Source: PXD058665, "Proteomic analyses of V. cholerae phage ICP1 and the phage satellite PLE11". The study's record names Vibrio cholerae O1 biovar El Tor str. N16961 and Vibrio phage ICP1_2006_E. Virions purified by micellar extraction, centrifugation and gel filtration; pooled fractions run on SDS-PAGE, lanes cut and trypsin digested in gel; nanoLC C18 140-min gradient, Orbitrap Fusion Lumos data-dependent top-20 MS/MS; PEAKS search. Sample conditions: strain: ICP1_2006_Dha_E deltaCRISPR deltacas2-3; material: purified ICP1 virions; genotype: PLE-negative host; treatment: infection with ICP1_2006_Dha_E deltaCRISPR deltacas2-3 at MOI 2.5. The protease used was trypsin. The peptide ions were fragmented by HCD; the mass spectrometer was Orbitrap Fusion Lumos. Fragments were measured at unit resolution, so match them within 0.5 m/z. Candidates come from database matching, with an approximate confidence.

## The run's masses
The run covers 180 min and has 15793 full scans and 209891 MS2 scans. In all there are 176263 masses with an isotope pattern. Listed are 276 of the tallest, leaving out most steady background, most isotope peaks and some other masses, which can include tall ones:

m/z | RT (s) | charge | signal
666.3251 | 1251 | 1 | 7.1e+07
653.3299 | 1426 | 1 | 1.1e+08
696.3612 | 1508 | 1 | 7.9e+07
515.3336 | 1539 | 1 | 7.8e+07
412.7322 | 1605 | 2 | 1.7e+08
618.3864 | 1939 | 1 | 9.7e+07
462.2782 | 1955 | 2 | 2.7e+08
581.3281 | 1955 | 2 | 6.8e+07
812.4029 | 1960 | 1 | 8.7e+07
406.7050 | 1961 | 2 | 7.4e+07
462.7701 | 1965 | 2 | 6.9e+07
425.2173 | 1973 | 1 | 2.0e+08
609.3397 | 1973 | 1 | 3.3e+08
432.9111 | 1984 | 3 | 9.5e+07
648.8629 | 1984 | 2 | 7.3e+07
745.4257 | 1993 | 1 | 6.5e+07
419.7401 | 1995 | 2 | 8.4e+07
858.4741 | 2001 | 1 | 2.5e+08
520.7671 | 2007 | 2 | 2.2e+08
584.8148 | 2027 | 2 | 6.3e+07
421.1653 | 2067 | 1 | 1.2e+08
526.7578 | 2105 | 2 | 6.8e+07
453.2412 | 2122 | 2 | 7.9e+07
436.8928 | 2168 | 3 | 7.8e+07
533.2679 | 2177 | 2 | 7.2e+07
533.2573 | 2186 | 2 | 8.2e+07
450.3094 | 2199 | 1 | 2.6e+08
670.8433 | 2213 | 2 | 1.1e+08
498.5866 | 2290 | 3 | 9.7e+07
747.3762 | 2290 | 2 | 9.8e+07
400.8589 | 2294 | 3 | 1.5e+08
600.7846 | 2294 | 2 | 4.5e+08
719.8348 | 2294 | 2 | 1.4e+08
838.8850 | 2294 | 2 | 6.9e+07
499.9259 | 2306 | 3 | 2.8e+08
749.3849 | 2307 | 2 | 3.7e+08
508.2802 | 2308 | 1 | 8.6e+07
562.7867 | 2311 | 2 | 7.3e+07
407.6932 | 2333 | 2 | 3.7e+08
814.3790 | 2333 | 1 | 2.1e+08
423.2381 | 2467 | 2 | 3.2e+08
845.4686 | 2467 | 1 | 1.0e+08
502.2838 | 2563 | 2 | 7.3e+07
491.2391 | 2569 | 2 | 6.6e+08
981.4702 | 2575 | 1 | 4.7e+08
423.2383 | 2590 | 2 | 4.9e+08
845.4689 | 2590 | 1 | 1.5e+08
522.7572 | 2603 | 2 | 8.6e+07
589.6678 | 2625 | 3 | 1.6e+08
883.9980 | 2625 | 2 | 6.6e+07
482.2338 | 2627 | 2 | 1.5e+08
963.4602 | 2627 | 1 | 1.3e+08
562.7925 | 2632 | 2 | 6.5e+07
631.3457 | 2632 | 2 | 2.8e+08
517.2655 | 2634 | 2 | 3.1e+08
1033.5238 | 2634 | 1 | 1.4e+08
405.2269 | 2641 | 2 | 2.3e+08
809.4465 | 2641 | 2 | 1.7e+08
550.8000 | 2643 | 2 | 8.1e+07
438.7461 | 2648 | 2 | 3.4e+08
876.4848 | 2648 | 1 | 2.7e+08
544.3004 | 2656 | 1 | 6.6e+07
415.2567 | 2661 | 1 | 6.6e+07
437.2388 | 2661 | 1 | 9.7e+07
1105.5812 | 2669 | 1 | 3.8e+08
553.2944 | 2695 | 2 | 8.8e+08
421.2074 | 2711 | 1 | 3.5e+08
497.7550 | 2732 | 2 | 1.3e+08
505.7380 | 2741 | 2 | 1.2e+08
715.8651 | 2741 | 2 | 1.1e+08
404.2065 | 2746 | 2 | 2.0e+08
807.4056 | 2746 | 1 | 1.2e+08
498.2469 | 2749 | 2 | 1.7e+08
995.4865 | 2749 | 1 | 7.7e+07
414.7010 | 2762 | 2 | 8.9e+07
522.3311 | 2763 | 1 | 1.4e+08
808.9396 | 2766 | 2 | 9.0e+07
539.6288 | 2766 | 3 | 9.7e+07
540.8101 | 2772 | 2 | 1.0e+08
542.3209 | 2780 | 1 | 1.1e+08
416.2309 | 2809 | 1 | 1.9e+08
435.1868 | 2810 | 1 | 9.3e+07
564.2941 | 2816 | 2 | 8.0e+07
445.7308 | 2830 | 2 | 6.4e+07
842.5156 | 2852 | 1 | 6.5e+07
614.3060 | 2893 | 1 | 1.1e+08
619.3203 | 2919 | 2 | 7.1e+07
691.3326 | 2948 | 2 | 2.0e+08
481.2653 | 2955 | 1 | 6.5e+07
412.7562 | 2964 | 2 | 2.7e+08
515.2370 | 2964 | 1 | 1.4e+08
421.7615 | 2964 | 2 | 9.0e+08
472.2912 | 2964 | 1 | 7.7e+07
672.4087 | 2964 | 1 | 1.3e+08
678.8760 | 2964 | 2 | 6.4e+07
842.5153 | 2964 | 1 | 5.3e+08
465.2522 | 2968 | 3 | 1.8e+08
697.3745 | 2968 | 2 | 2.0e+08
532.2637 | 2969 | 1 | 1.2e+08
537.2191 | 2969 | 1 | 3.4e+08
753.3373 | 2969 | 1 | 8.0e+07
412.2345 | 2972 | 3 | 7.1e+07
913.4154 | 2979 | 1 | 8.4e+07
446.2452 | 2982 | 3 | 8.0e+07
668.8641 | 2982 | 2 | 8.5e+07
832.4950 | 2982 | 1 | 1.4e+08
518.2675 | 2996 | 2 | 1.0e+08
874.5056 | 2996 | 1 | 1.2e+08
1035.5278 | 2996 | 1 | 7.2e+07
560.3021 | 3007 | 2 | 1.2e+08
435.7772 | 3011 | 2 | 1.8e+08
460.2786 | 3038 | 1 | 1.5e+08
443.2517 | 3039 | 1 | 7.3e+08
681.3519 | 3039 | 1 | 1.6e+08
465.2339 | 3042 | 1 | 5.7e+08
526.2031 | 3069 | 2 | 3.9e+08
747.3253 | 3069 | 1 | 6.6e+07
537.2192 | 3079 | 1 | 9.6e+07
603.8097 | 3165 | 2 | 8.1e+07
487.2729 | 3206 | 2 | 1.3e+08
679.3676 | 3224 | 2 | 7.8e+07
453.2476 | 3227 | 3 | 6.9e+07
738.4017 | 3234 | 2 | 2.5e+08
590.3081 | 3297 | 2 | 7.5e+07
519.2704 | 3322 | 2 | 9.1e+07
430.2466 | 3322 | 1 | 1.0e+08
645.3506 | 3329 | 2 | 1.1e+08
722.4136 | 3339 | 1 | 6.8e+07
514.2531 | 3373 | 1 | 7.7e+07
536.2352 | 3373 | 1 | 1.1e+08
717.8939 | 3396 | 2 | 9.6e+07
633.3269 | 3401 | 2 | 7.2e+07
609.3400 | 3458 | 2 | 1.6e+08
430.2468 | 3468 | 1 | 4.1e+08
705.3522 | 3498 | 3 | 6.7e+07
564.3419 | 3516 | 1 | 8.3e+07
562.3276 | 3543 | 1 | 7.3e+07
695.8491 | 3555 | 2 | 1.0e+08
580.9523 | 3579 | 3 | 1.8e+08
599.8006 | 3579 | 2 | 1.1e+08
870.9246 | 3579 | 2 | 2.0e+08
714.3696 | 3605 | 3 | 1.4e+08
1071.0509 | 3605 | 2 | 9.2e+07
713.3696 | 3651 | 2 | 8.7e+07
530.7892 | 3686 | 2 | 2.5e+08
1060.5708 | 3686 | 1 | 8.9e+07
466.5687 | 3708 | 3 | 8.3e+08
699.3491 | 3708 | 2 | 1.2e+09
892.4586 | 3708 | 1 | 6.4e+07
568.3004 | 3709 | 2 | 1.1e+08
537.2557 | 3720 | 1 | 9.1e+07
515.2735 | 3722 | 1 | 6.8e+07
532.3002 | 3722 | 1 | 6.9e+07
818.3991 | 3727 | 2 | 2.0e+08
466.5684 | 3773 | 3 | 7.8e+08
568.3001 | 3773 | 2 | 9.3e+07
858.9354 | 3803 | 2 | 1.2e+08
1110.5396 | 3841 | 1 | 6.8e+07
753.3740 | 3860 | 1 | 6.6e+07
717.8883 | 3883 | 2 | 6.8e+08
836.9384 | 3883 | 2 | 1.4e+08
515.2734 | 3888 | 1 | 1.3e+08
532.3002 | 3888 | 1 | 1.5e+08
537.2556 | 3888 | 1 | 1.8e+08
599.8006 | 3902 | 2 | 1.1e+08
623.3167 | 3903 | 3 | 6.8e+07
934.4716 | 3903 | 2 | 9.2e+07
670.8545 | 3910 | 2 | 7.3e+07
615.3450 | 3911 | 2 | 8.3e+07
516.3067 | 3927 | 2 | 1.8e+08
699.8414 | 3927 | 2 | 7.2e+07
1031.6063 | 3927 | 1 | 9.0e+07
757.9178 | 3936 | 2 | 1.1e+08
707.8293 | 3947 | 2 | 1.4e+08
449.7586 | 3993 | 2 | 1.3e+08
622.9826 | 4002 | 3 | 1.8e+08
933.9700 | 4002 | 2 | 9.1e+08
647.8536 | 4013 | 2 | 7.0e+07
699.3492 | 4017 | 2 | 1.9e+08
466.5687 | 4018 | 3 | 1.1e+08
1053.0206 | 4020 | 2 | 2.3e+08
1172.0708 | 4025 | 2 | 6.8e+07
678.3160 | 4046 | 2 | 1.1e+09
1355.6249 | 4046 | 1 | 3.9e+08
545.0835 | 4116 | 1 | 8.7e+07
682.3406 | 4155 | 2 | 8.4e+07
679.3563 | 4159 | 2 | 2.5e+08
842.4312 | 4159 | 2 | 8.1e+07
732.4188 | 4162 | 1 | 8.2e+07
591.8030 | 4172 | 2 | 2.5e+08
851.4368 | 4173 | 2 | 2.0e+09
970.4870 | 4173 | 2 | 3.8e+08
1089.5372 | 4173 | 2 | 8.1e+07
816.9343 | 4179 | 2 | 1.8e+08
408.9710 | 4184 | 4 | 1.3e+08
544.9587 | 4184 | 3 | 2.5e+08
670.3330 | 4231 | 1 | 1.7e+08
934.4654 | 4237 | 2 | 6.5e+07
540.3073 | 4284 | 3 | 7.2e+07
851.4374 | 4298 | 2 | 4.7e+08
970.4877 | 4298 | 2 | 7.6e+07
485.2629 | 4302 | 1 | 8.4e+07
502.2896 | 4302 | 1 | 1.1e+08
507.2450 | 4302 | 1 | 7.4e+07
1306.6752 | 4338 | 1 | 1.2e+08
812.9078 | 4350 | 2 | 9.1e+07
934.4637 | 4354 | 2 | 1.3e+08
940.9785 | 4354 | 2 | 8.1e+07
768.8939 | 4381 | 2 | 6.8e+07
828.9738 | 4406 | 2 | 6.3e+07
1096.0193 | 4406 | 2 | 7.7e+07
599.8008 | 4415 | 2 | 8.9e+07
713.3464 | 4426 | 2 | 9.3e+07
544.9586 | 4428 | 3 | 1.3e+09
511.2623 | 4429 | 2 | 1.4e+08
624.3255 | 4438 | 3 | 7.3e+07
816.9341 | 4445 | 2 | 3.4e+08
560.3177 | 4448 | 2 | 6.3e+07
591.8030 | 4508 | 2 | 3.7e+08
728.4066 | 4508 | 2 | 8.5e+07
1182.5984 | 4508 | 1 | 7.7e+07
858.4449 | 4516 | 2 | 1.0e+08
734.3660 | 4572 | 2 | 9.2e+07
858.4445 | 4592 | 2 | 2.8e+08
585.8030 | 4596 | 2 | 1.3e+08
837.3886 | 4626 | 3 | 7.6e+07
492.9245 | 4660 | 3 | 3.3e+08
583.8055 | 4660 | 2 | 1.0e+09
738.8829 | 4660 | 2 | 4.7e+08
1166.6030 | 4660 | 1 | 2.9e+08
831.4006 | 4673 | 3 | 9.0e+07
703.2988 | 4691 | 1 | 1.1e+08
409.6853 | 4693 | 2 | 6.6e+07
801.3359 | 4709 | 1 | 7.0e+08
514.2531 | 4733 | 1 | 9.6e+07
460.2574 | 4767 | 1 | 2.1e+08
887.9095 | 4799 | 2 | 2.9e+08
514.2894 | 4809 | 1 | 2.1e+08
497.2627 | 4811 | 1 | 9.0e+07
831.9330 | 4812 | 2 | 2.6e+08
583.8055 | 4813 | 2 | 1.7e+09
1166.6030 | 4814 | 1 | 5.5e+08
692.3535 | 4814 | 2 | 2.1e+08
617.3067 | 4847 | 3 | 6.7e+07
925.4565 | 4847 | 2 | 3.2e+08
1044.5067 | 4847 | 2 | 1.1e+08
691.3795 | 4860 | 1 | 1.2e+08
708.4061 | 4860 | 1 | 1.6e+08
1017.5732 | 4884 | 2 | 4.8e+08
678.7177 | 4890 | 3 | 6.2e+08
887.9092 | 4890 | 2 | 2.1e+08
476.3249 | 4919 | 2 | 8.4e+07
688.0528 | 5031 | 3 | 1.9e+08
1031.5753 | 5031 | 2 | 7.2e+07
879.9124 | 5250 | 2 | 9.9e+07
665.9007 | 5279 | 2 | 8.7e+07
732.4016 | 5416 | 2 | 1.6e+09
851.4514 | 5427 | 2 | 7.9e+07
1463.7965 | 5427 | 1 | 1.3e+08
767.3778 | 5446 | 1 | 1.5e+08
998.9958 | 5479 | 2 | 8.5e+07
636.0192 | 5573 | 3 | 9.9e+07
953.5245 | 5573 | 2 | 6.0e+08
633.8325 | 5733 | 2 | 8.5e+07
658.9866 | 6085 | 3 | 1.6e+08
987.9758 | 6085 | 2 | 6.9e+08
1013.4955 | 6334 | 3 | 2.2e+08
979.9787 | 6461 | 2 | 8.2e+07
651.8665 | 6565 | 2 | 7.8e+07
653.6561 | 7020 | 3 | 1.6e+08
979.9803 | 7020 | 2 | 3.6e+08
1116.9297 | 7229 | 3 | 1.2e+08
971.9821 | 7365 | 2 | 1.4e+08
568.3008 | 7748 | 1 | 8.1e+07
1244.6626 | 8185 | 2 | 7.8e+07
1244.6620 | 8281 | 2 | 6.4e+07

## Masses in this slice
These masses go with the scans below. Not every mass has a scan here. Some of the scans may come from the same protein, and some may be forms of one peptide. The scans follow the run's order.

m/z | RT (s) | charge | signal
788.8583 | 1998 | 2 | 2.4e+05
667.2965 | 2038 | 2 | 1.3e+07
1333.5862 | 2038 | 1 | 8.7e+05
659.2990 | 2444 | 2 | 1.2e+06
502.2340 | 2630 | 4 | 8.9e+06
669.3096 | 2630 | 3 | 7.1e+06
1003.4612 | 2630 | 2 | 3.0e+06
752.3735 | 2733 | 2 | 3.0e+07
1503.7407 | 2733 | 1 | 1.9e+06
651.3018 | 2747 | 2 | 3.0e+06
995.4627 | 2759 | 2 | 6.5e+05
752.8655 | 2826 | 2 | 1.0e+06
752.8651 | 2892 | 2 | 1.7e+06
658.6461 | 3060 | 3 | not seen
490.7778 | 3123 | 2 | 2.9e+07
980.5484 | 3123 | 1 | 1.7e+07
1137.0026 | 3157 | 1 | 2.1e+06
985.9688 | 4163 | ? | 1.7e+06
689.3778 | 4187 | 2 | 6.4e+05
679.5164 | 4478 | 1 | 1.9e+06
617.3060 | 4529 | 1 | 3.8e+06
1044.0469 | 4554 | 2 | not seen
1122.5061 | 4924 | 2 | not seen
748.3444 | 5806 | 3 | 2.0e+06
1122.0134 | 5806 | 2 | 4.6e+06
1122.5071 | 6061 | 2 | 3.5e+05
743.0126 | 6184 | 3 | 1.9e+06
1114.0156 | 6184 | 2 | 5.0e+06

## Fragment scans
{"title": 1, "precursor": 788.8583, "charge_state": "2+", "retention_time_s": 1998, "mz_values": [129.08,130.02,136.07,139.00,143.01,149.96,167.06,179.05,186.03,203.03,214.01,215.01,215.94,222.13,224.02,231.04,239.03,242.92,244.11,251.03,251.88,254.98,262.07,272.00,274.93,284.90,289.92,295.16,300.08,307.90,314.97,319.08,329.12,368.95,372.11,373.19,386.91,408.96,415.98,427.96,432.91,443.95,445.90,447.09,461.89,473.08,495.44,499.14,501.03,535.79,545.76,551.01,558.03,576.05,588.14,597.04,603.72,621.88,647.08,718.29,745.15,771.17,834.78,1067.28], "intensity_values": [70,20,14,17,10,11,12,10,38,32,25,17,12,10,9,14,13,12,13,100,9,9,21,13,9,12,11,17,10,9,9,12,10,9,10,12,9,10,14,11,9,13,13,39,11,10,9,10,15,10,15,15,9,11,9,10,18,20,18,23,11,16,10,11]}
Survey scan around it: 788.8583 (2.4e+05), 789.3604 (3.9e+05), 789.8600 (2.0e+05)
Assignment: M[+15.9949]M[+15.9949]GGTSYVAAEGKDK
Conf.: 0.99
Source protein: Flagellin D (flaD, P0C6C6, Vibrio cholerae)
Peaks accounted for:
m/z 129.08: y1-H2O
m/z 136.07: imm Y
m/z 262.07: y2
m/z 295.16: b2
m/z 372.11: y3-H2O
m/z 373.19: y3-NH3
m/z 408.96: b4
m/z 447.09: y4
m/z 597.04: b6
m/z 647.08: y6
m/z 718.29: y7
m/z 1067.28: y10

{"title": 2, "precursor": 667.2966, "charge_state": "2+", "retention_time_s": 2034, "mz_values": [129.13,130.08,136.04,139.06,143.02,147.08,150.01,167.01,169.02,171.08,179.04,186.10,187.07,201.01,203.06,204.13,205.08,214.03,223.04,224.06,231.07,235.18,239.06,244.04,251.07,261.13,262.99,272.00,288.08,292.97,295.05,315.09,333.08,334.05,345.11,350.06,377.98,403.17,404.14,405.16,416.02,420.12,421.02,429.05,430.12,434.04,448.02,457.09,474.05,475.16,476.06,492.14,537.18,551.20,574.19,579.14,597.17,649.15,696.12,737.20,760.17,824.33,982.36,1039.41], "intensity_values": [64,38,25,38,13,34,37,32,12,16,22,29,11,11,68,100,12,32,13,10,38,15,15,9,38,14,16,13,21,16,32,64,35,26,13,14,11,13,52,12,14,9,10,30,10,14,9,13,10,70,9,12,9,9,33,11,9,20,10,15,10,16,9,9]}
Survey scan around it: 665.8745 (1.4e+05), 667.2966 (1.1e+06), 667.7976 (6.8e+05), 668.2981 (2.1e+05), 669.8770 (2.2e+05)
Against scan 1, the neutral mass is about 243.12 Da lighter. Shared peaks include that scan's b2 and b6. Shifted by that mass: that scan's y4 to 204.13 (y2 here), y6 to 404.14 (y4 here), y7 to 475.16 (y5 here), y10 to 824.33 (y8 here).
Assignment: M[+15.9949]M[+15.9949]GGTSYVAAEGK
Conf.: 0.99
Source protein: Flagellin D (flaD, P0C6C6, Vibrio cholerae)
Peaks accounted for:
m/z 129.13: y1-H2O
m/z 136.04: imm Y
m/z 147.08: y1
m/z 186.10: y2-H2O
m/z 204.13: y2
m/z 295.05: b2
m/z 315.09: y3-H2O
m/z 333.08: y3
m/z 404.14: y4
m/z 405.16: y4 isotope
m/z 475.16: y5
m/z 476.06: y5 isotope
m/z 492.14: b5-H2O
m/z 574.19: y6
m/z 579.14: b6-H2O
m/z 597.17: b6
m/z 737.20: y7
m/z 760.17: b7
m/z 824.33: y8
m/z 982.36: y10
m/z 1039.41: y11

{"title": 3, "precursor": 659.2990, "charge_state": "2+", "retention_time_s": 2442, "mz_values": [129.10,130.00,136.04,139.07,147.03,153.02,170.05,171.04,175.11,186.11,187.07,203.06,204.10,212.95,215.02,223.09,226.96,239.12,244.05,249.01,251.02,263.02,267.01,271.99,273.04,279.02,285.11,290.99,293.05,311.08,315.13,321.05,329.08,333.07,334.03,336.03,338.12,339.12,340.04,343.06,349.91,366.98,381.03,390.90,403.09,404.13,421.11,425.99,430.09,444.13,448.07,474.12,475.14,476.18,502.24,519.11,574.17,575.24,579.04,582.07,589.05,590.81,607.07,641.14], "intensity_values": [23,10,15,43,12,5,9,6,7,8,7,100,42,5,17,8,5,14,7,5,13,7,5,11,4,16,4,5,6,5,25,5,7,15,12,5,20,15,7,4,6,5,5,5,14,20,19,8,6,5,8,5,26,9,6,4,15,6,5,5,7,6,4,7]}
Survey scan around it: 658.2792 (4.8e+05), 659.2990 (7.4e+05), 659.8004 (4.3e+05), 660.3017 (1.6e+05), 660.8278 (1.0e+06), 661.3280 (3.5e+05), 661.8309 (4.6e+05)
Compared with scan 2, the neutral mass is about 16.00 Da lighter. The peaks in common include that scan's y1, y2, y3, y4, y5 and y6. Shifted by that mass: that scan's b2 to 279.02.
Assignment: M[+15.9949]MGGTSYVAAEGK
Conf.: 0.55
Not ruled out: MM[+15.9949]GGTSYVAAEGK 0.40
Source protein: Flagellin D (flaD, P0C6C6, Vibrio cholerae)
Peaks accounted for (first sequence):
m/z 129.10: y1-H2O
m/z 136.04: imm Y
m/z 147.03: y1
m/z 186.11: y2-H2O
m/z 204.10: y2
m/z 251.02: a2
m/z 279.02: b2
m/z 315.13: y3-H2O
m/z 333.07: y3
m/z 336.03: b3
m/z 404.13: y4
m/z 475.14: y5
m/z 574.17: y6
m/z 575.24: y6 isotope

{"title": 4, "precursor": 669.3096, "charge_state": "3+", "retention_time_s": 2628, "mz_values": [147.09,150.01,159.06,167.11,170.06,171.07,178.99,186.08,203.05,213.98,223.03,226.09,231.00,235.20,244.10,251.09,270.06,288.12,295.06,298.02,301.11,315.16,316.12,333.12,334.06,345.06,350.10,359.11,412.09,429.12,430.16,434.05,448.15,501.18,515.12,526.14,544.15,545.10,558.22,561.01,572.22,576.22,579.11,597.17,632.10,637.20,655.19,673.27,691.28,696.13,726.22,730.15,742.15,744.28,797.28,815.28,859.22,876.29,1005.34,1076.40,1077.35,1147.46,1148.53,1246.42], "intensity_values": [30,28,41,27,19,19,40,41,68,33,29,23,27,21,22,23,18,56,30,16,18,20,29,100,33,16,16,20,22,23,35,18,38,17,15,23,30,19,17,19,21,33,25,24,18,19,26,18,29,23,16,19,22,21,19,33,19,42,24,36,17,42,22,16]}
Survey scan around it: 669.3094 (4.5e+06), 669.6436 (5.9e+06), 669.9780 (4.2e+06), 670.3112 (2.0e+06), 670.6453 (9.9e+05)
Against scan 1, this peptide measures about 429.20 Da heavier. Shared peaks include scan 1's b2 and b6. Moved by the same mass: that scan's y2 to 691.28 (y5 here), y4 to 876.29 (y7 here), y6 to 1076.40 (y9 here), y7 to 1147.46 (y10 here).
Assignment: M[+15.9949]M[+15.9949]GGTSYVAAEGKDKDWK
Conf.: 0.99
Source protein: Flagellin D (flaD, P0C6C6, Vibrio cholerae)
Peaks accounted for:
m/z 147.09: y1
m/z 159.06: imm W
m/z 167.11: y2++
m/z 295.06: b2
m/z 315.16: y2-H2O
m/z 316.12: y2-NH3
m/z 333.12: y2
m/z 430.16: y3-H2O or b8++
m/z 448.15: y3
m/z 501.18: b10++
m/z 558.22: y4-H2O
m/z 576.22: y4
m/z 579.11: b6-H2O
m/z 597.17: b6
m/z 673.27: y5-H2O
m/z 691.28: y5
m/z 742.15: b7-H2O
m/z 859.22: b8
m/z 876.29: y7
m/z 1005.34: y8
m/z 1076.40: y9
m/z 1077.35: y9 isotope
m/z 1147.46: y10
m/z 1148.53: y10 isotope

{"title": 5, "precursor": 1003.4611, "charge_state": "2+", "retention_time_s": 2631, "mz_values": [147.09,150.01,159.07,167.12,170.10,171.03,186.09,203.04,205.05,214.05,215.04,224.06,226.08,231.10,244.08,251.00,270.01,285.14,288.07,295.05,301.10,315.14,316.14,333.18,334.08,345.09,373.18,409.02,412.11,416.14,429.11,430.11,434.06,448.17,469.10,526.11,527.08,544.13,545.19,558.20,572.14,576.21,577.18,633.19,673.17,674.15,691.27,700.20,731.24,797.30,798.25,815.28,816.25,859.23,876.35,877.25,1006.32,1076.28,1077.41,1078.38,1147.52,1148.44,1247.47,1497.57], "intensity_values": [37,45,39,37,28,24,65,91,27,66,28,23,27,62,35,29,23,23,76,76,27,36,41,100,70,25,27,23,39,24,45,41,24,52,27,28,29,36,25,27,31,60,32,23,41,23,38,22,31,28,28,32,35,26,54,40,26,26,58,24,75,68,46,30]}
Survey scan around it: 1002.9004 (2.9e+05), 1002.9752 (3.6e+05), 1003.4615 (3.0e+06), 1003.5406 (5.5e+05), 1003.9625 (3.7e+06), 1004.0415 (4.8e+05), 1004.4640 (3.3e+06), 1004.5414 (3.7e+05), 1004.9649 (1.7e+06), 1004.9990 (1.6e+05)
Same neutral mass as scan 4, at another charge and at about the same time. Recurring here: that scan's b8, y1, y2, y3, y4, y5, y7 and y10.
Assignment: M[+15.9949]M[+15.9949]GGTSYVAAEGKDKDWK
Conf.: 0.99
Source protein: Flagellin D (flaD, P0C6C6, Vibrio cholerae)
Peaks accounted for:
m/z 147.09: y1
m/z 159.07: imm W
m/z 295.05: b2
m/z 315.14: y2-H2O
m/z 333.18: y2
m/z 409.02: b4
m/z 448.17: y3
m/z 558.20: y4-H2O
m/z 576.21: y4
m/z 691.27: y5
m/z 859.23: b8
m/z 876.35: y7
m/z 1147.52: y10
m/z 1148.44: y10 isotope

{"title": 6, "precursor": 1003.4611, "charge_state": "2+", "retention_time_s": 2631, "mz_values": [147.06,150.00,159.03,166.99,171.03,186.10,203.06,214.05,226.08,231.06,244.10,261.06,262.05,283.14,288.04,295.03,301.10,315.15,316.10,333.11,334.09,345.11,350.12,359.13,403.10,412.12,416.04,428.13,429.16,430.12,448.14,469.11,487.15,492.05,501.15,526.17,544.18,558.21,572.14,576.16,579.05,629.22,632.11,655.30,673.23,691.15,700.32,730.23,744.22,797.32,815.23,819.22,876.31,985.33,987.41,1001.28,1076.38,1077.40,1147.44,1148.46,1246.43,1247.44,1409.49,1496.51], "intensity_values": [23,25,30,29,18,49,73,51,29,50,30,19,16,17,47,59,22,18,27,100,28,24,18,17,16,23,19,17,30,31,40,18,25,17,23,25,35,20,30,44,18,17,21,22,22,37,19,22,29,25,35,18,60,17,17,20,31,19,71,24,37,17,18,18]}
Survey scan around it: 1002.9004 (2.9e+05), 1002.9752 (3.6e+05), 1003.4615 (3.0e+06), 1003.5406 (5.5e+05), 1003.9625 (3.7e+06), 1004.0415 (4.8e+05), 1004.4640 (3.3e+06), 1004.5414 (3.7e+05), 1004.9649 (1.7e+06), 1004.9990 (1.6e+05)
The same precursor as scan 5 and at about the same time. The peaks in common include scan 5's b2, y1, y2, y3, y4, y5, y7 and y10.
Assignment: M[+15.9949]M[+15.9949]GGTSYVAAEGKDKDWK
Conf.: 0.99
Source protein: Flagellin D (flaD, P0C6C6, Vibrio cholerae)
Peaks accounted for:
m/z 147.06: y1
m/z 159.03: imm W
m/z 295.03: b2
m/z 315.15: y2-H2O
m/z 316.10: y2-NH3
m/z 333.11: y2
m/z 448.14: y3
m/z 492.05: b5-H2O
m/z 558.21: y4-H2O
m/z 576.16: y4
m/z 579.05: b6-H2O
m/z 673.23: y5-H2O
m/z 691.15: y5
m/z 819.22: y6
m/z 876.31: y7
m/z 987.41: y8-H2O
m/z 1001.28: b10
m/z 1076.38: y9
m/z 1077.40: y9 isotope
m/z 1147.44: y10
m/z 1148.46: y10 isotope
m/z 1246.43: y11
m/z 1247.44: y11 isotope
m/z 1409.49: y12
m/z 1496.51: y13

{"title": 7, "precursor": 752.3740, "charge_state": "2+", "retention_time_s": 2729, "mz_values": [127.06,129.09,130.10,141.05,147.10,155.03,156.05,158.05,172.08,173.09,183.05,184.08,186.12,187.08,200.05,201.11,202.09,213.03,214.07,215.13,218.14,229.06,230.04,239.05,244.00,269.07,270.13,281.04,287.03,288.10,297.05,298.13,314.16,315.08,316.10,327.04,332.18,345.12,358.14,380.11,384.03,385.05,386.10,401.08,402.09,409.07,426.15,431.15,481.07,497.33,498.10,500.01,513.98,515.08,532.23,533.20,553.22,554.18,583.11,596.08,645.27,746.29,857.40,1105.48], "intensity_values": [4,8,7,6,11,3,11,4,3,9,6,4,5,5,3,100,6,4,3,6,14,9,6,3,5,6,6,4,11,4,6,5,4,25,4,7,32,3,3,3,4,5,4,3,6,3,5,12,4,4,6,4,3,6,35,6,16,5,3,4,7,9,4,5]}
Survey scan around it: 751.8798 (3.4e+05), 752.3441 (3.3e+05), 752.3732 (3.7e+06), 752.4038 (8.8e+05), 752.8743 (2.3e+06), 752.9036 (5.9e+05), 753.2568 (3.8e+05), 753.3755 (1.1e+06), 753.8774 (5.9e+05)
Assignment: DIDGNDQTITVNAK
Conf.: 0.99
Source protein: Flagellin D (flaD, P0C6C6, Vibrio cholerae)
Peaks accounted for:
m/z 129.09: y1-H2O
m/z 147.10: y1
m/z 200.05: y2-H2O
m/z 201.11: a2
m/z 218.14: y2
m/z 229.06: b2
m/z 314.16: y3-H2O
m/z 315.08: y3-NH3
m/z 332.18: y3
m/z 401.08: b4
m/z 431.15: y4
m/z 498.10: b5-NH3
m/z 532.23: y5
m/z 533.20: y5 isotope
m/z 645.27: y6
m/z 746.29: y7
m/z 857.40: y8-NH3

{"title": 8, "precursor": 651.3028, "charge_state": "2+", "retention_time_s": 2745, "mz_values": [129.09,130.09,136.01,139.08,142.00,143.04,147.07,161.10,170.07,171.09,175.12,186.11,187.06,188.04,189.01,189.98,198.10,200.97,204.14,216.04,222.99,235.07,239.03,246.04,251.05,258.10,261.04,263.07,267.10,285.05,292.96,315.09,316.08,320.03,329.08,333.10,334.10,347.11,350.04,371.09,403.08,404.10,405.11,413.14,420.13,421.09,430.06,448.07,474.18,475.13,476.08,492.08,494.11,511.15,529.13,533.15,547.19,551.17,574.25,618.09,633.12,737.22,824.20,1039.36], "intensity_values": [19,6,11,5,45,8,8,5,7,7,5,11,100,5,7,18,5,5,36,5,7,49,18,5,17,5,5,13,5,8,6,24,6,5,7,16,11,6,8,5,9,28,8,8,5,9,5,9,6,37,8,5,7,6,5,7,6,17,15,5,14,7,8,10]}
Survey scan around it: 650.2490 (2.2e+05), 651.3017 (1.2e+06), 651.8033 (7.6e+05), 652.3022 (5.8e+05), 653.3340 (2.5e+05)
Compared with scan 2, this peptide measures about 31.99 Da lighter. The peaks in common include scan 2's y2, y3, y4, y5, y6, y7, y8 and y11. Moved by the same mass: that scan's b2 to 263.07.
Assignment: MMGGTSYVAAEGK
Conf.: 0.99
Source protein: Flagellin D (flaD, P0C6C6, Vibrio cholerae)
Peaks accounted for:
m/z 129.09: y1-H2O
m/z 136.01: imm Y
m/z 147.07: y1
m/z 186.11: y2-H2O
m/z 187.06: y2-NH3
m/z 204.14: y2
m/z 235.07: a2
m/z 263.07: b2
m/z 315.09: y3-H2O
m/z 320.03: b3
m/z 333.10: y3
m/z 404.10: y4
m/z 405.11: y4 isotope
m/z 475.13: y5
m/z 476.08: y5 isotope
m/z 547.19: b6-H2O
m/z 574.25: y6
m/z 737.22: y7
m/z 824.20: y8
m/z 1039.36: y11

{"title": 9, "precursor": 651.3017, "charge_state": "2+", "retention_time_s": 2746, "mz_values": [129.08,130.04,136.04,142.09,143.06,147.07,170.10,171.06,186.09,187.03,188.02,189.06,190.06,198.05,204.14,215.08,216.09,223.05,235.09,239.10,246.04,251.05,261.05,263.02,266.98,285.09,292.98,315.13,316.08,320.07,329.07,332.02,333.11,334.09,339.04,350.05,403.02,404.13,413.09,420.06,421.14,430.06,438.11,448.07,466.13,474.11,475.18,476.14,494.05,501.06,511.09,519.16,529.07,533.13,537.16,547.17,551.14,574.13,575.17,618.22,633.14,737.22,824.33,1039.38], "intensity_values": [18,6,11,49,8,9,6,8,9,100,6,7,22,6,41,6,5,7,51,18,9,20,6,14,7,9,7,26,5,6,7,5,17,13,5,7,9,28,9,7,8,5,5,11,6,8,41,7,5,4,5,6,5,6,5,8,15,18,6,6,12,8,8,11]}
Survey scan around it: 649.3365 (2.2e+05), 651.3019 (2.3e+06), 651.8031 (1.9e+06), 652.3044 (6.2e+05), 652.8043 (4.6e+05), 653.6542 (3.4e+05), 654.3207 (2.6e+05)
The same precursor as scan 8 and at about the same time. The peaks in common include scan 8's y2, y3, y4, y5, y6, y7, y8 and y11.
Assignment: MMGGTSYVAAEGK
Conf.: 0.99
Source protein: Flagellin D (flaD, P0C6C6, Vibrio cholerae)
Peaks accounted for:
m/z 129.08: y1-H2O
m/z 136.04: imm Y
m/z 147.07: y1
m/z 186.09: y2-H2O
m/z 187.03: y2-NH3
m/z 204.14: y2
m/z 235.09: a2
m/z 246.04: b2-NH3
m/z 263.02: b2
m/z 315.13: y3-H2O
m/z 320.07: b3
m/z 333.11: y3
m/z 404.13: y4
m/z 475.18: y5
m/z 476.14: y5 isotope
m/z 537.16: a6
m/z 547.17: b6-H2O
m/z 574.13: y6
m/z 575.17: y6 isotope
m/z 737.22: y7
m/z 824.33: y8
m/z 1039.38: y11

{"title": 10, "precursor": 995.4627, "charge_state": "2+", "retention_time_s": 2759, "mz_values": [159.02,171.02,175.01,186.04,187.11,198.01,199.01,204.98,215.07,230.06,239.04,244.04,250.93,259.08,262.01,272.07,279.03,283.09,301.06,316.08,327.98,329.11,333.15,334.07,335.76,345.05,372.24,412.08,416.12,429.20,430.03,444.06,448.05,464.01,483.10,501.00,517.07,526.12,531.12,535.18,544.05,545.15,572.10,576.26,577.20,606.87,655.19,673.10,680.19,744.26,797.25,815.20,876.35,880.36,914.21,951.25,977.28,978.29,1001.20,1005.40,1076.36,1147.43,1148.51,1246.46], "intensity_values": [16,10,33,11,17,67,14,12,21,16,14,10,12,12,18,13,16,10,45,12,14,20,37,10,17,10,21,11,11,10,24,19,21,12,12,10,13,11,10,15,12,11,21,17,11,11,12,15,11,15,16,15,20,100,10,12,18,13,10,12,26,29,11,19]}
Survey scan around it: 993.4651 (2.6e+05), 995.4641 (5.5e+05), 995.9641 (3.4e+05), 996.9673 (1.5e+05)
Compared with scan 4, this peptide measures about 16.00 Da lighter. Shared peaks include scan 4's y2, y3, y4, y7, y8, y9 and y10. Shifted by that mass: scan 4's b2 to 279.03.
Assignment: MM[+15.9949]GGTSYVAAEGKDKDWK
Conf.: 0.55
Not ruled out: M[+15.9949]MGGTSYVAAEGKDKDWK 0.45
Source protein: Flagellin D (flaD, P0C6C6, Vibrio cholerae)
Peaks accounted for (first sequence):
m/z 159.02: imm W
m/z 250.93: a2
m/z 279.03: b2
m/z 316.08: y2-NH3
m/z 333.15: y2
m/z 448.05: y3
m/z 576.26: y4
m/z 744.26: b7
m/z 815.20: a8
m/z 876.35: y7
m/z 914.21: b9
m/z 1005.40: y8
m/z 1076.36: y9
m/z 1147.43: y10
m/z 1148.51: y10 isotope
m/z 1246.46: y11

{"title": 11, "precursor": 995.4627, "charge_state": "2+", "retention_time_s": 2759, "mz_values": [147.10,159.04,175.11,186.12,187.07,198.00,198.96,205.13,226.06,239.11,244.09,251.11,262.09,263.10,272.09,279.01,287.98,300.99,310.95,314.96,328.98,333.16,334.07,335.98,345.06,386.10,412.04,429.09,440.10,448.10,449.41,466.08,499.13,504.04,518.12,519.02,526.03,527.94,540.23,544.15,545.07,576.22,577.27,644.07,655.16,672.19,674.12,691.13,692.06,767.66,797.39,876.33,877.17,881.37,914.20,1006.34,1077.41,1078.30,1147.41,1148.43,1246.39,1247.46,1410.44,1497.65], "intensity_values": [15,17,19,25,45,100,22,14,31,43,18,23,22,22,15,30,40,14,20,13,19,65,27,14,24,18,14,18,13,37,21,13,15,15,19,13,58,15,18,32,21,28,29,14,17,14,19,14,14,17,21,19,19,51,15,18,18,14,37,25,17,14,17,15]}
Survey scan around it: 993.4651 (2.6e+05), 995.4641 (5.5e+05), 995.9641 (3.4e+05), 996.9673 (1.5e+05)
Relative to scan 4, this peptide measures about 16.00 Da lighter. Recurring here: scan 4's y1, y2, y3, y4, y5, y7 and y10. Shifted by that mass: scan 4's b2 to 279.01.
Assignment: MM[+15.9949]GGTSYVAAEGKDKDWK
Conf.: 0.60
Not ruled out: M[+15.9949]MGGTSYVAAEGKDKDWK 0.40
Source protein: Flagellin D (flaD, P0C6C6, Vibrio cholerae)
Peaks accounted for (first sequence):
m/z 147.10: y1
m/z 159.04: imm W
m/z 251.11: a2
m/z 279.01: b2
m/z 333.16: y2
m/z 335.98: b3
m/z 448.10: y3
m/z 466.08: a5
m/z 576.22: y4
m/z 691.13: y5
m/z 876.33: y7
m/z 914.20: b9
m/z 1147.41: y10
m/z 1148.43: y10 isotope

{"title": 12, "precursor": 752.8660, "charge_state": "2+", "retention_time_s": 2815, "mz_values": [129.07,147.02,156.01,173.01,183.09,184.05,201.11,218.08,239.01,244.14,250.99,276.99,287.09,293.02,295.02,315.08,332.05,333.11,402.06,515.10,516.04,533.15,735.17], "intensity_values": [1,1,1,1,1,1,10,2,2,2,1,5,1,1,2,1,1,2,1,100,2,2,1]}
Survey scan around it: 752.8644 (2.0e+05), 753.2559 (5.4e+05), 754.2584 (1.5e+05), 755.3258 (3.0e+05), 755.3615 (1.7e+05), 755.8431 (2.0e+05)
Assignment: DIDGNDQTITVN[+0.9840]AK
Conf.: 0.50
Not ruled out: DIDGN[+0.9840]DQTITVNAK 0.25; DIDGNDQ[+0.9840]TITVNAK 0.05
Source protein: Flagellin D (flaD, P0C6C6, Vibrio cholerae), if the peptide is right
Peaks accounted for (first sequence):
m/z 147.02: y1
m/z 201.11: a2 or y2-NH3
m/z 218.08: y2
m/z 333.11: y3
m/z 515.10: b5
m/z 516.04: b5 isotope
m/z 533.15: y5

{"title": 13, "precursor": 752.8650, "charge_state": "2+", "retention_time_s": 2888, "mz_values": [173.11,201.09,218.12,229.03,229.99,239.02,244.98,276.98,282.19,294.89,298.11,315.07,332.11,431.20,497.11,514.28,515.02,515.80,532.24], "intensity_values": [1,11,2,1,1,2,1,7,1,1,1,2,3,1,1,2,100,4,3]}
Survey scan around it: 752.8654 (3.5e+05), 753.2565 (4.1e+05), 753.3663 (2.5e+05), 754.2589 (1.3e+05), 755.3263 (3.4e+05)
Assignment: DIDGN[+0.9840]DQTITVNAK
Conf.: 0.45
Not ruled out: DIDGNDQ[+0.9840]TITVNAK 0.40
Source protein: Flagellin D (flaD, P0C6C6, Vibrio cholerae)
Peaks accounted for (first sequence):
m/z 201.09: a2 or y2-NH3
m/z 315.07: y3-NH3
m/z 332.11: y3
m/z 532.24: y5

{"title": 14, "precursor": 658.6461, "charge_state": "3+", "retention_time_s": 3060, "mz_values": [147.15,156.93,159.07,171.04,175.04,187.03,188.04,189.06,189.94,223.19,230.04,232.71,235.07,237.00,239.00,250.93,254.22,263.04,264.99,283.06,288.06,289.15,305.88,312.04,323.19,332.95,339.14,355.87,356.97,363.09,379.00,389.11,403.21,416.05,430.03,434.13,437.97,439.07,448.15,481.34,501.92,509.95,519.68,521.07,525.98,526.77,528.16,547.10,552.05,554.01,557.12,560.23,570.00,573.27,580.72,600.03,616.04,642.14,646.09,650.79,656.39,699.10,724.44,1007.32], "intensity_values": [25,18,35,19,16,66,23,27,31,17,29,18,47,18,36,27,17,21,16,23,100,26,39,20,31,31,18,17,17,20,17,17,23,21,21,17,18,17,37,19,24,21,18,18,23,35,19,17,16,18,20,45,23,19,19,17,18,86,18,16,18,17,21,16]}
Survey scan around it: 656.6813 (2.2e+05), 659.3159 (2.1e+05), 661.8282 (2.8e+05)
Relative to scan 4, this peptide measures about 31.99 Da lighter. Recurring here: that scan's y1, y2 and y3. Moved by the same mass: scan 4's b2 to 263.04.
Assignment: MMGGTSYVAAEGKDKDWK
Conf.: 0.90
Source protein: Flagellin D (flaD, P0C6C6, Vibrio cholerae)
Peaks accounted for:
m/z 147.15: y1
m/z 159.07: imm W
m/z 235.07: a2
m/z 263.04: b2
m/z 332.95: y2
m/z 448.15: y3
m/z 547.10: b6-H2O
m/z 642.14: b13++

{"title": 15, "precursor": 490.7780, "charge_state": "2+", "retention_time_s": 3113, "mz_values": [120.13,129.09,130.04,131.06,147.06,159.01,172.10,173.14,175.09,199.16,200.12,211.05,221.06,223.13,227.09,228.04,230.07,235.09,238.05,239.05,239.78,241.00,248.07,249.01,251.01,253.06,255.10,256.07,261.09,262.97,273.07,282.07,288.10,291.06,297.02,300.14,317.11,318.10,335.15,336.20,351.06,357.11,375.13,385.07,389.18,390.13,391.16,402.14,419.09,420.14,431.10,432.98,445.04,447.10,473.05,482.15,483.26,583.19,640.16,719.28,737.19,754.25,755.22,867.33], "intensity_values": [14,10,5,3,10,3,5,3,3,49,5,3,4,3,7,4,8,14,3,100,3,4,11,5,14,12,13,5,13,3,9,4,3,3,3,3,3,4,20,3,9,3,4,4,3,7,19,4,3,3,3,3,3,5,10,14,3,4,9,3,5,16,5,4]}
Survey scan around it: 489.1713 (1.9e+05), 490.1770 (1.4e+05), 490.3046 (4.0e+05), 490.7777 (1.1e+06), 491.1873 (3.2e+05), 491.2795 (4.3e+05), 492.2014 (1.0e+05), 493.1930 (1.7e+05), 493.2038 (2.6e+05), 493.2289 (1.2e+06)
Assignment: LLNGTFSTK
Conf.: 0.99
Source protein: Flagellin D (flaD, P0C6C6, Vibrio cholerae)
Peaks accounted for:
m/z 120.13: imm F
m/z 129.09: y1-H2O
m/z 147.06: y1
m/z 199.16: a2
m/z 227.09: b2
m/z 230.07: y2-H2O
m/z 248.07: y2
m/z 317.11: y3-H2O
m/z 318.10: y3-NH3
m/z 335.15: y3
m/z 583.19: y5
m/z 640.16: y6
m/z 754.25: y7
m/z 755.22: y7 isotope
m/z 867.33: y8

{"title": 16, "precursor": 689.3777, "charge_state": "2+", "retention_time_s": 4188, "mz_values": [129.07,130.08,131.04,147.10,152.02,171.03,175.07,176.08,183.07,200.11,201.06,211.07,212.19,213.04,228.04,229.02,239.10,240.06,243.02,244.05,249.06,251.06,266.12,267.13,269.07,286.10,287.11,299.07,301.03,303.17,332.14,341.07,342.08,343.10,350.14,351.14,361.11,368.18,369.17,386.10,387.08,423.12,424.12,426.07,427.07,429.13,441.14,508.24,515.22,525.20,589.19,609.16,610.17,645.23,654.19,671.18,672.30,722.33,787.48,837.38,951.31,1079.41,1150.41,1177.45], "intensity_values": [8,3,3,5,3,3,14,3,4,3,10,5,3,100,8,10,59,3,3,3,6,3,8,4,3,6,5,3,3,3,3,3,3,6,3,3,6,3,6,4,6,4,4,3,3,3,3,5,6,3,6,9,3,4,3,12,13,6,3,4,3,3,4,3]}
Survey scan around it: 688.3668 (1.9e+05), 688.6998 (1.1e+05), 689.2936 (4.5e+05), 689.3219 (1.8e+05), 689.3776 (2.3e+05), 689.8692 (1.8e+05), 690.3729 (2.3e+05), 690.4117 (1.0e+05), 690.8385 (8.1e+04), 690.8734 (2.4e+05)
Assignment: VQAGANDITFTLK
Conf.: 0.90
Source protein: Flagellin D (flaD, P0C6C6, Vibrio cholerae)
Peaks accounted for:
m/z 129.07: y1-H2O
m/z 147.10: y1
m/z 200.11: a2
m/z 211.07: b2-NH3
m/z 228.04: b2
m/z 243.02: y2-NH3
m/z 299.07: b3
m/z 343.10: y3-H2O
m/z 361.11: y3
m/z 508.24: y4
m/z 609.16: y5
m/z 610.17: y5 isotope
m/z 722.33: y6
m/z 837.38: y7
m/z 1079.41: y10

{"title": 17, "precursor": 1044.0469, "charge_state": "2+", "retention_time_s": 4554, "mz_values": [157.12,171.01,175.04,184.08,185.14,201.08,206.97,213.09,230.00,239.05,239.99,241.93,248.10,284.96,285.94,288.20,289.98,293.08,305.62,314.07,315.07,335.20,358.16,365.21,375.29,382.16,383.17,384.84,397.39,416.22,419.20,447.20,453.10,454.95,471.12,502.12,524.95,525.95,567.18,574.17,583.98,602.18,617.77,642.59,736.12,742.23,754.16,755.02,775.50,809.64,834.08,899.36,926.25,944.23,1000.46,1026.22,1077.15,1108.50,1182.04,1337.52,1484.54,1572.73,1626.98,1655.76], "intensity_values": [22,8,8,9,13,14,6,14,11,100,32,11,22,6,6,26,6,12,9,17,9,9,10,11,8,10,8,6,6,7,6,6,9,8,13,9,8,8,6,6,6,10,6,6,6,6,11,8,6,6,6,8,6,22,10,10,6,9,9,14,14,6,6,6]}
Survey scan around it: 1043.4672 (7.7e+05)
Compared with scan 15, the neutral mass is about 1106.54 Da heavier. The peaks in common include scan 15's y2, y3 and y7.
Assignment: IAETTSFGGN[+0.9840]KLLNGTFSTK
Conf.: 0.60
Not ruled out: IAETTSFGGNKLLN[+0.9840]GTFSTK 0.20
Source protein: Flagellin D (flaD, P0C6C6, Vibrio cholerae), if the peptide is right
Peaks accounted for (first sequence):
m/z 157.12: a2
m/z 185.14: b2
m/z 230.00: y2-H2O
m/z 248.10: y2
m/z 285.94: a3
m/z 314.07: b3
m/z 335.20: y3
m/z 754.16: y7
m/z 1108.50: y10
m/z 1337.52: y13
m/z 1484.54: y14
m/z 1655.76: y16-NH3

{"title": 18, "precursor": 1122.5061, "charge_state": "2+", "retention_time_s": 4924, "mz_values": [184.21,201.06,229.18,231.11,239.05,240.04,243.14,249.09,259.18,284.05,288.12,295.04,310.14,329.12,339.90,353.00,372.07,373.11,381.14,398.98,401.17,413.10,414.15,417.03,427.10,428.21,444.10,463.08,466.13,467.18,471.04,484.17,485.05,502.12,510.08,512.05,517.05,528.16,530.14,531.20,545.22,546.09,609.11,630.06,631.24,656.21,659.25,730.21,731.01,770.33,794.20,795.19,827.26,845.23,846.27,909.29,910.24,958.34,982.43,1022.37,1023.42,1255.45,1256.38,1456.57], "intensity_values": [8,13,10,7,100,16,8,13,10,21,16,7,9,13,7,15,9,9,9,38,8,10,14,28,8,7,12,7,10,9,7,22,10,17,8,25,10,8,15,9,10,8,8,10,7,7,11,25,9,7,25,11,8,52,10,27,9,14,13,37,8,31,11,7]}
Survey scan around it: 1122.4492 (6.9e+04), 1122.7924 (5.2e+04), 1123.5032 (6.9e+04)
Assignment: EGDDIEEVATYIN[+0.9840]GQTDM[+15.9949]VK
Conf.: 0.80
Not ruled out: EGDDIEEVATYINGQ[+0.9840]TDM[+15.9949]VK 0.05
Source protein: Flagellin D (flaD, P0C6C6, Vibrio cholerae)
Peaks accounted for (first sequence):
m/z 284.05: b3-H2O
m/z 398.98: b4-H2O
m/z 417.03: b4
m/z 502.12: a5
m/z 512.05: b5-H2O
m/z 530.14: b5
m/z 609.11: y5
m/z 659.25: b6
m/z 770.33: b7-H2O
m/z 794.20: y7
m/z 795.19: y7 isotope
m/z 909.29: y8
m/z 910.24: y8 isotope
m/z 958.34: b9
m/z 1022.37: y9
m/z 1023.42: y9 isotope
m/z 1456.57: y13

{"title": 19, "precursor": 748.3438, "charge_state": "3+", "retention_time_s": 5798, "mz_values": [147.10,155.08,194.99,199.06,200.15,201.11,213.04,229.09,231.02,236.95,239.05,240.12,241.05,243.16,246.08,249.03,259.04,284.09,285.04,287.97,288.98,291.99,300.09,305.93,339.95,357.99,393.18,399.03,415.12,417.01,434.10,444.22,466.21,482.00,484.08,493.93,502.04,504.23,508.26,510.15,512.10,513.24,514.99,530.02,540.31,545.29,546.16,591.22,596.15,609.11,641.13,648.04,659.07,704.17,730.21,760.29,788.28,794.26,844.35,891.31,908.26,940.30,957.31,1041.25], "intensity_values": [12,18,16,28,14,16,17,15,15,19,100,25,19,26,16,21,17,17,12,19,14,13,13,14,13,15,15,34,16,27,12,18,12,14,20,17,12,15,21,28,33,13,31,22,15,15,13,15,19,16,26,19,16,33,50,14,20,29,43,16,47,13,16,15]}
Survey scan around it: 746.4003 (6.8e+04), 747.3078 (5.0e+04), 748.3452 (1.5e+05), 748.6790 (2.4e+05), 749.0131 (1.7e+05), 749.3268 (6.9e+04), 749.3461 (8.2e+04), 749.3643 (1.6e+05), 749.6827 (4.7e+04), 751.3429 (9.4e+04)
Assignment: EGDDIEEVATYINGQTDM[+15.9949]VK
Conf.: 0.99
Source protein: Flagellin D (flaD, P0C6C6, Vibrio cholerae)
Peaks accounted for:
m/z 147.10: y1
m/z 229.09: y2-NH3
m/z 246.08: y2
m/z 284.09: b3-H2O
m/z 393.18: y3
m/z 399.03: b4-H2O
m/z 417.01: b4
m/z 508.26: y4
m/z 512.10: b5-H2O
m/z 513.24: b5-H2O isotope
m/z 530.02: b5
m/z 591.22: y5-H2O
m/z 609.11: y5
m/z 641.13: b6-H2O
m/z 659.07: b6
m/z 788.28: b7
m/z 794.26: y7
m/z 891.31: y8-NH3
m/z 908.26: y8
m/z 940.30: b9-H2O

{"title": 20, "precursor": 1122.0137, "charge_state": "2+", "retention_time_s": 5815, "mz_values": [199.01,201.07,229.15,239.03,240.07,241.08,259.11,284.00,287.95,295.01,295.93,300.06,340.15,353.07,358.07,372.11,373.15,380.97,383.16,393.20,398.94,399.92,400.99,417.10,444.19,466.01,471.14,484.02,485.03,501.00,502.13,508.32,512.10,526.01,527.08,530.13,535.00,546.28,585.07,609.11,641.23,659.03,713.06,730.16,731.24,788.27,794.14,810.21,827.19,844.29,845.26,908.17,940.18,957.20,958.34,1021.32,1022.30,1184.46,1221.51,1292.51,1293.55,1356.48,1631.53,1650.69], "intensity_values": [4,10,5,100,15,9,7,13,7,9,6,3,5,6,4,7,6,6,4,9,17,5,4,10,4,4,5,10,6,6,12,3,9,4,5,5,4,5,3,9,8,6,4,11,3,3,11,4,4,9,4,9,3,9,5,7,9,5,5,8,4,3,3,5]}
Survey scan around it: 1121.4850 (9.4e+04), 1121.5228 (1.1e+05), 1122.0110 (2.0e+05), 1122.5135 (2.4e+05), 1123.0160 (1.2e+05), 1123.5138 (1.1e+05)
The same neutral mass as scan 19, in a different charge state and at about the same time. Recurring here: scan 19's b5, b6, b7, y3, y4, y5, y7 and y8.
Assignment: EGDDIEEVATYINGQTDM[+15.9949]VK
Conf.: 0.99
Source protein: Flagellin D (flaD, P0C6C6, Vibrio cholerae)
Peaks accounted for:
m/z 284.00: b3-H2O
m/z 393.20: y3
m/z 398.94: b4-H2O
m/z 399.92: b4-H2O isotope
m/z 417.10: b4
m/z 502.13: a5
m/z 508.32: y4
m/z 512.10: b5-H2O
m/z 530.13: b5
m/z 609.11: y5
m/z 641.23: b6-H2O
m/z 659.03: b6
m/z 788.27: b7
m/z 794.14: y7
m/z 908.17: y8
m/z 940.18: b9-H2O
m/z 1021.32: y9
m/z 1184.46: y10
m/z 1356.48: y12

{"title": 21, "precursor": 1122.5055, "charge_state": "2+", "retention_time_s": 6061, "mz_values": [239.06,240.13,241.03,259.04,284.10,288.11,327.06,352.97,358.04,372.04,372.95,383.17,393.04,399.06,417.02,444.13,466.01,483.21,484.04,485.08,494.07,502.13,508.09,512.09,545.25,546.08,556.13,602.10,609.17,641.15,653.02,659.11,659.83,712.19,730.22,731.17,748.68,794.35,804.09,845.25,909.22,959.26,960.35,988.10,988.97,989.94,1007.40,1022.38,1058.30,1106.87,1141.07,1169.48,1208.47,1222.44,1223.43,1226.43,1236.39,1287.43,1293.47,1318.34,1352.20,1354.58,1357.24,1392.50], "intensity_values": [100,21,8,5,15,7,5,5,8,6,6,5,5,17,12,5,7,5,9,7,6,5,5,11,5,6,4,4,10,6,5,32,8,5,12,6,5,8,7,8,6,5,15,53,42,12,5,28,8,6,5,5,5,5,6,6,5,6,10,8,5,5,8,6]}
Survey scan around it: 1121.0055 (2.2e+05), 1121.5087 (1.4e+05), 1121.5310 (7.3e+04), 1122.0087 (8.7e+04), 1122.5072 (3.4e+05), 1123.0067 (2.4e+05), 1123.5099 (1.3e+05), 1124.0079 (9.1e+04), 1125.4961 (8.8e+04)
Against scan 20, the neutral mass is about 0.98 Da heavier. Recurring here: scan 20's b4, b6, y3, y4, y5 and y7.
Assignment: EGDDIEEVATYIN[+0.9840]GQTDM[+15.9949]VK
Conf.: 0.95
Source protein: Flagellin D (flaD, P0C6C6, Vibrio cholerae)
Peaks accounted for:
m/z 284.10: b3-H2O
m/z 393.04: y3
m/z 399.06: b4-H2O
m/z 417.02: b4
m/z 502.13: a5
m/z 508.09: y4
m/z 512.09: b5-H2O
m/z 609.17: y5
m/z 641.15: b6-H2O
m/z 659.11: b6
m/z 794.35: y7
m/z 909.22: y8
m/z 1022.38: y9
m/z 1222.44: b11

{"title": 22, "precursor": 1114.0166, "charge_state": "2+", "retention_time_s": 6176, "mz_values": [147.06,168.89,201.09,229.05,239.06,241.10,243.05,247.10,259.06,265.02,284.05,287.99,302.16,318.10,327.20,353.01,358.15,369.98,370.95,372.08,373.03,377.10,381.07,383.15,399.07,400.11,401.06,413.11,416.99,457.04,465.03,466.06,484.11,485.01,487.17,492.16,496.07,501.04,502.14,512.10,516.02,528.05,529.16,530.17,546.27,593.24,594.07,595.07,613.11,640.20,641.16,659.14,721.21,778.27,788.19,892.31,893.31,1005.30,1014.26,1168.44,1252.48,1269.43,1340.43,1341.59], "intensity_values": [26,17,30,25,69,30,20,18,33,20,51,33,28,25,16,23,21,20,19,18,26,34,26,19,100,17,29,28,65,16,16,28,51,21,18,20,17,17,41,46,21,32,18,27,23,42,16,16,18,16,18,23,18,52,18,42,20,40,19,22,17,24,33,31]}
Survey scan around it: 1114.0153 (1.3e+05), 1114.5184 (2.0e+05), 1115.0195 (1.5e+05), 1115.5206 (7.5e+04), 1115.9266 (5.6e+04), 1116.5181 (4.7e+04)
Relative to scan 19, this peptide measures about 15.99 Da lighter. Recurring here: scan 19's b4, b5, b6, b7 and y1. Shifted by that mass: that scan's y3 to 377.10, y4 to 492.16, y5 to 593.24, y7 to 778.27, y8 to 892.31.
Assignment: EGDDIEEVATYINGQTDMVK
Conf.: 0.99
Source protein: Flagellin D (flaD, P0C6C6, Vibrio cholerae)
Peaks accounted for:
m/z 147.06: y1
m/z 168.89: b2-H2O
m/z 229.05: y2-NH3
m/z 284.05: b3-H2O
m/z 377.10: y3
m/z 399.07: b4-H2O
m/z 400.11: b4-H2O isotope
m/z 416.99: b4
m/z 492.16: y4
m/z 502.14: a5
m/z 512.10: b5-H2O
m/z 530.17: b5
m/z 593.24: y5
m/z 594.07: y5 isotope
m/z 641.16: b6-H2O
m/z 659.14: b6
m/z 721.21: y6
m/z 778.27: y7
m/z 788.19: b7
m/z 892.31: y8
m/z 893.31: y8 isotope
m/z 1005.30: y9
m/z 1168.44: y10
m/z 1252.48: y11-NH3
m/z 1269.43: y11
m/z 1340.43: y12
m/z 1341.59: y12 isotope

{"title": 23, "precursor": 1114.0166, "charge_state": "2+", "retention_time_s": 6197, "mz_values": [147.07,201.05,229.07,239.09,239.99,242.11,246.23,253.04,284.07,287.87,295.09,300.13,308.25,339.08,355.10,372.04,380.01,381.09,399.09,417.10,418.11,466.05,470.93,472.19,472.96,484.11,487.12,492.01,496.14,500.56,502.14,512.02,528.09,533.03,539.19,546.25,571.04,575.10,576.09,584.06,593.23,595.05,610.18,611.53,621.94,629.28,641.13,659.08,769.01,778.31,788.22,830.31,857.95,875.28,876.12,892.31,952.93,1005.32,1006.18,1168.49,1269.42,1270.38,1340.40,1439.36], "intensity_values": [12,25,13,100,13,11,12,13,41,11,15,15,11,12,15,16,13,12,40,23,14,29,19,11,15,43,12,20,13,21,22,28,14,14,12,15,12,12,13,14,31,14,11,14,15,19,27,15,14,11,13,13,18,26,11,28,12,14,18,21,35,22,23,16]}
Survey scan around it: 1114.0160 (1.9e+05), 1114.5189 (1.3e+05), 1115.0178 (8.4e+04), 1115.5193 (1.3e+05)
The same precursor as scan 22 and at about the same time. Shared peaks include that scan's y4, y5, y7, y8, y9, y10, y11 and y12.
Assignment: EGDDIEEVATYINGQTDMVK
Conf.: 0.99
Source protein: Flagellin D (flaD, P0C6C6, Vibrio cholerae)
Peaks accounted for:
m/z 147.07: y1
m/z 229.07: y2-NH3
m/z 246.23: y2
m/z 284.07: b3-H2O
m/z 399.09: b4-H2O
m/z 417.10: b4
m/z 492.01: y4
m/z 502.14: a5
m/z 512.02: b5-H2O
m/z 575.10: y5-H2O
m/z 593.23: y5
m/z 641.13: b6-H2O
m/z 659.08: b6
m/z 778.31: y7
m/z 788.22: b7
m/z 875.28: y8-NH3
m/z 876.12: y8-NH3 isotope
m/z 892.31: y8
m/z 1005.32: y9
m/z 1168.49: y10
m/z 1269.42: y11
m/z 1270.38: y11 isotope
m/z 1340.40: y12
m/z 1439.36: y13

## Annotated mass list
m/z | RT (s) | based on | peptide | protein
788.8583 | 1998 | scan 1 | M[+15.9949]M[+15.9949]GGTSYVAAEGKDK | flaD
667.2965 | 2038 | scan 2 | M[+15.9949]M[+15.9949]GGTSYVAAEGK | flaD
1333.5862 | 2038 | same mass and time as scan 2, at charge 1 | M[+15.9949]M[+15.9949]GGTSYVAAEGK | flaD
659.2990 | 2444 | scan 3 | M[+15.9949]MGGTSYVAAEGK (site uncertain) | flaD
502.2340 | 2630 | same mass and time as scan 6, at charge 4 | M[+15.9949]M[+15.9949]GGTSYVAAEGKDKDWK | flaD
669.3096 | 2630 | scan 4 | M[+15.9949]M[+15.9949]GGTSYVAAEGKDKDWK | flaD
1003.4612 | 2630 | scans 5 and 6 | M[+15.9949]M[+15.9949]GGTSYVAAEGKDKDWK | flaD
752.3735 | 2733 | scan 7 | DIDGNDQTITVNAK | flaD
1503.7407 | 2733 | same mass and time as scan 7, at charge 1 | DIDGNDQTITVNAK | flaD
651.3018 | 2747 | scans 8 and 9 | MMGGTSYVAAEGK | flaD
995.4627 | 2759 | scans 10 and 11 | MM[+15.9949]GGTSYVAAEGKDKDWK (site uncertain) | flaD
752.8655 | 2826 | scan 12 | DIDGNDQTITVN[+0.9840]AK (only a guess) | flaD, if the peptide is right
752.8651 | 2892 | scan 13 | DIDGN[+0.9840]DQTITVNAK (site uncertain) | flaD
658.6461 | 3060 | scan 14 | MMGGTSYVAAEGKDKDWK | flaD
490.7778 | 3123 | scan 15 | LLNGTFSTK | flaD
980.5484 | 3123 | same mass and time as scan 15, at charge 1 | LLNGTFSTK | flaD
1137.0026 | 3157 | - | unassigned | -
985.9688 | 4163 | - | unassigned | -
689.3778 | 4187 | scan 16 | VQAGANDITFTLK | flaD
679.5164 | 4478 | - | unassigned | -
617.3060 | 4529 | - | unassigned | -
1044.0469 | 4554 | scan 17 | IAETTSFGGN[+0.9840]KLLNGTFSTK (uncertain) | flaD, if the peptide is right
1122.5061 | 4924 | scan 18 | EGDDIEEVATYIN[+0.9840]GQTDM[+15.9949]VK (site uncertain) | flaD
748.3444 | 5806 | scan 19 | EGDDIEEVATYINGQTDM[+15.9949]VK | flaD
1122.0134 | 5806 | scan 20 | EGDDIEEVATYINGQTDM[+15.9949]VK | flaD
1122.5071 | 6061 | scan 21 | EGDDIEEVATYIN[+0.9840]GQTDM[+15.9949]VK | flaD
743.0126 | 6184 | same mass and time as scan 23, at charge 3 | EGDDIEEVATYINGQTDMVK | flaD
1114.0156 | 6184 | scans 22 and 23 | EGDDIEEVATYINGQTDMVK | flaD

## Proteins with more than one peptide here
- Scans 1, 2, 3, 4, 5, 6, 7, 8, 9, 10, 11, 13, 14, 15, 16, 18, 19, 20, 21, 22 and 23: 7 peptides of Flagellin D (flaD, P0C6C6, Vibrio cholerae). These scans cover residues 137-145 and 170-234 of its 377 residues. Scans 12 and 17 may belong here too.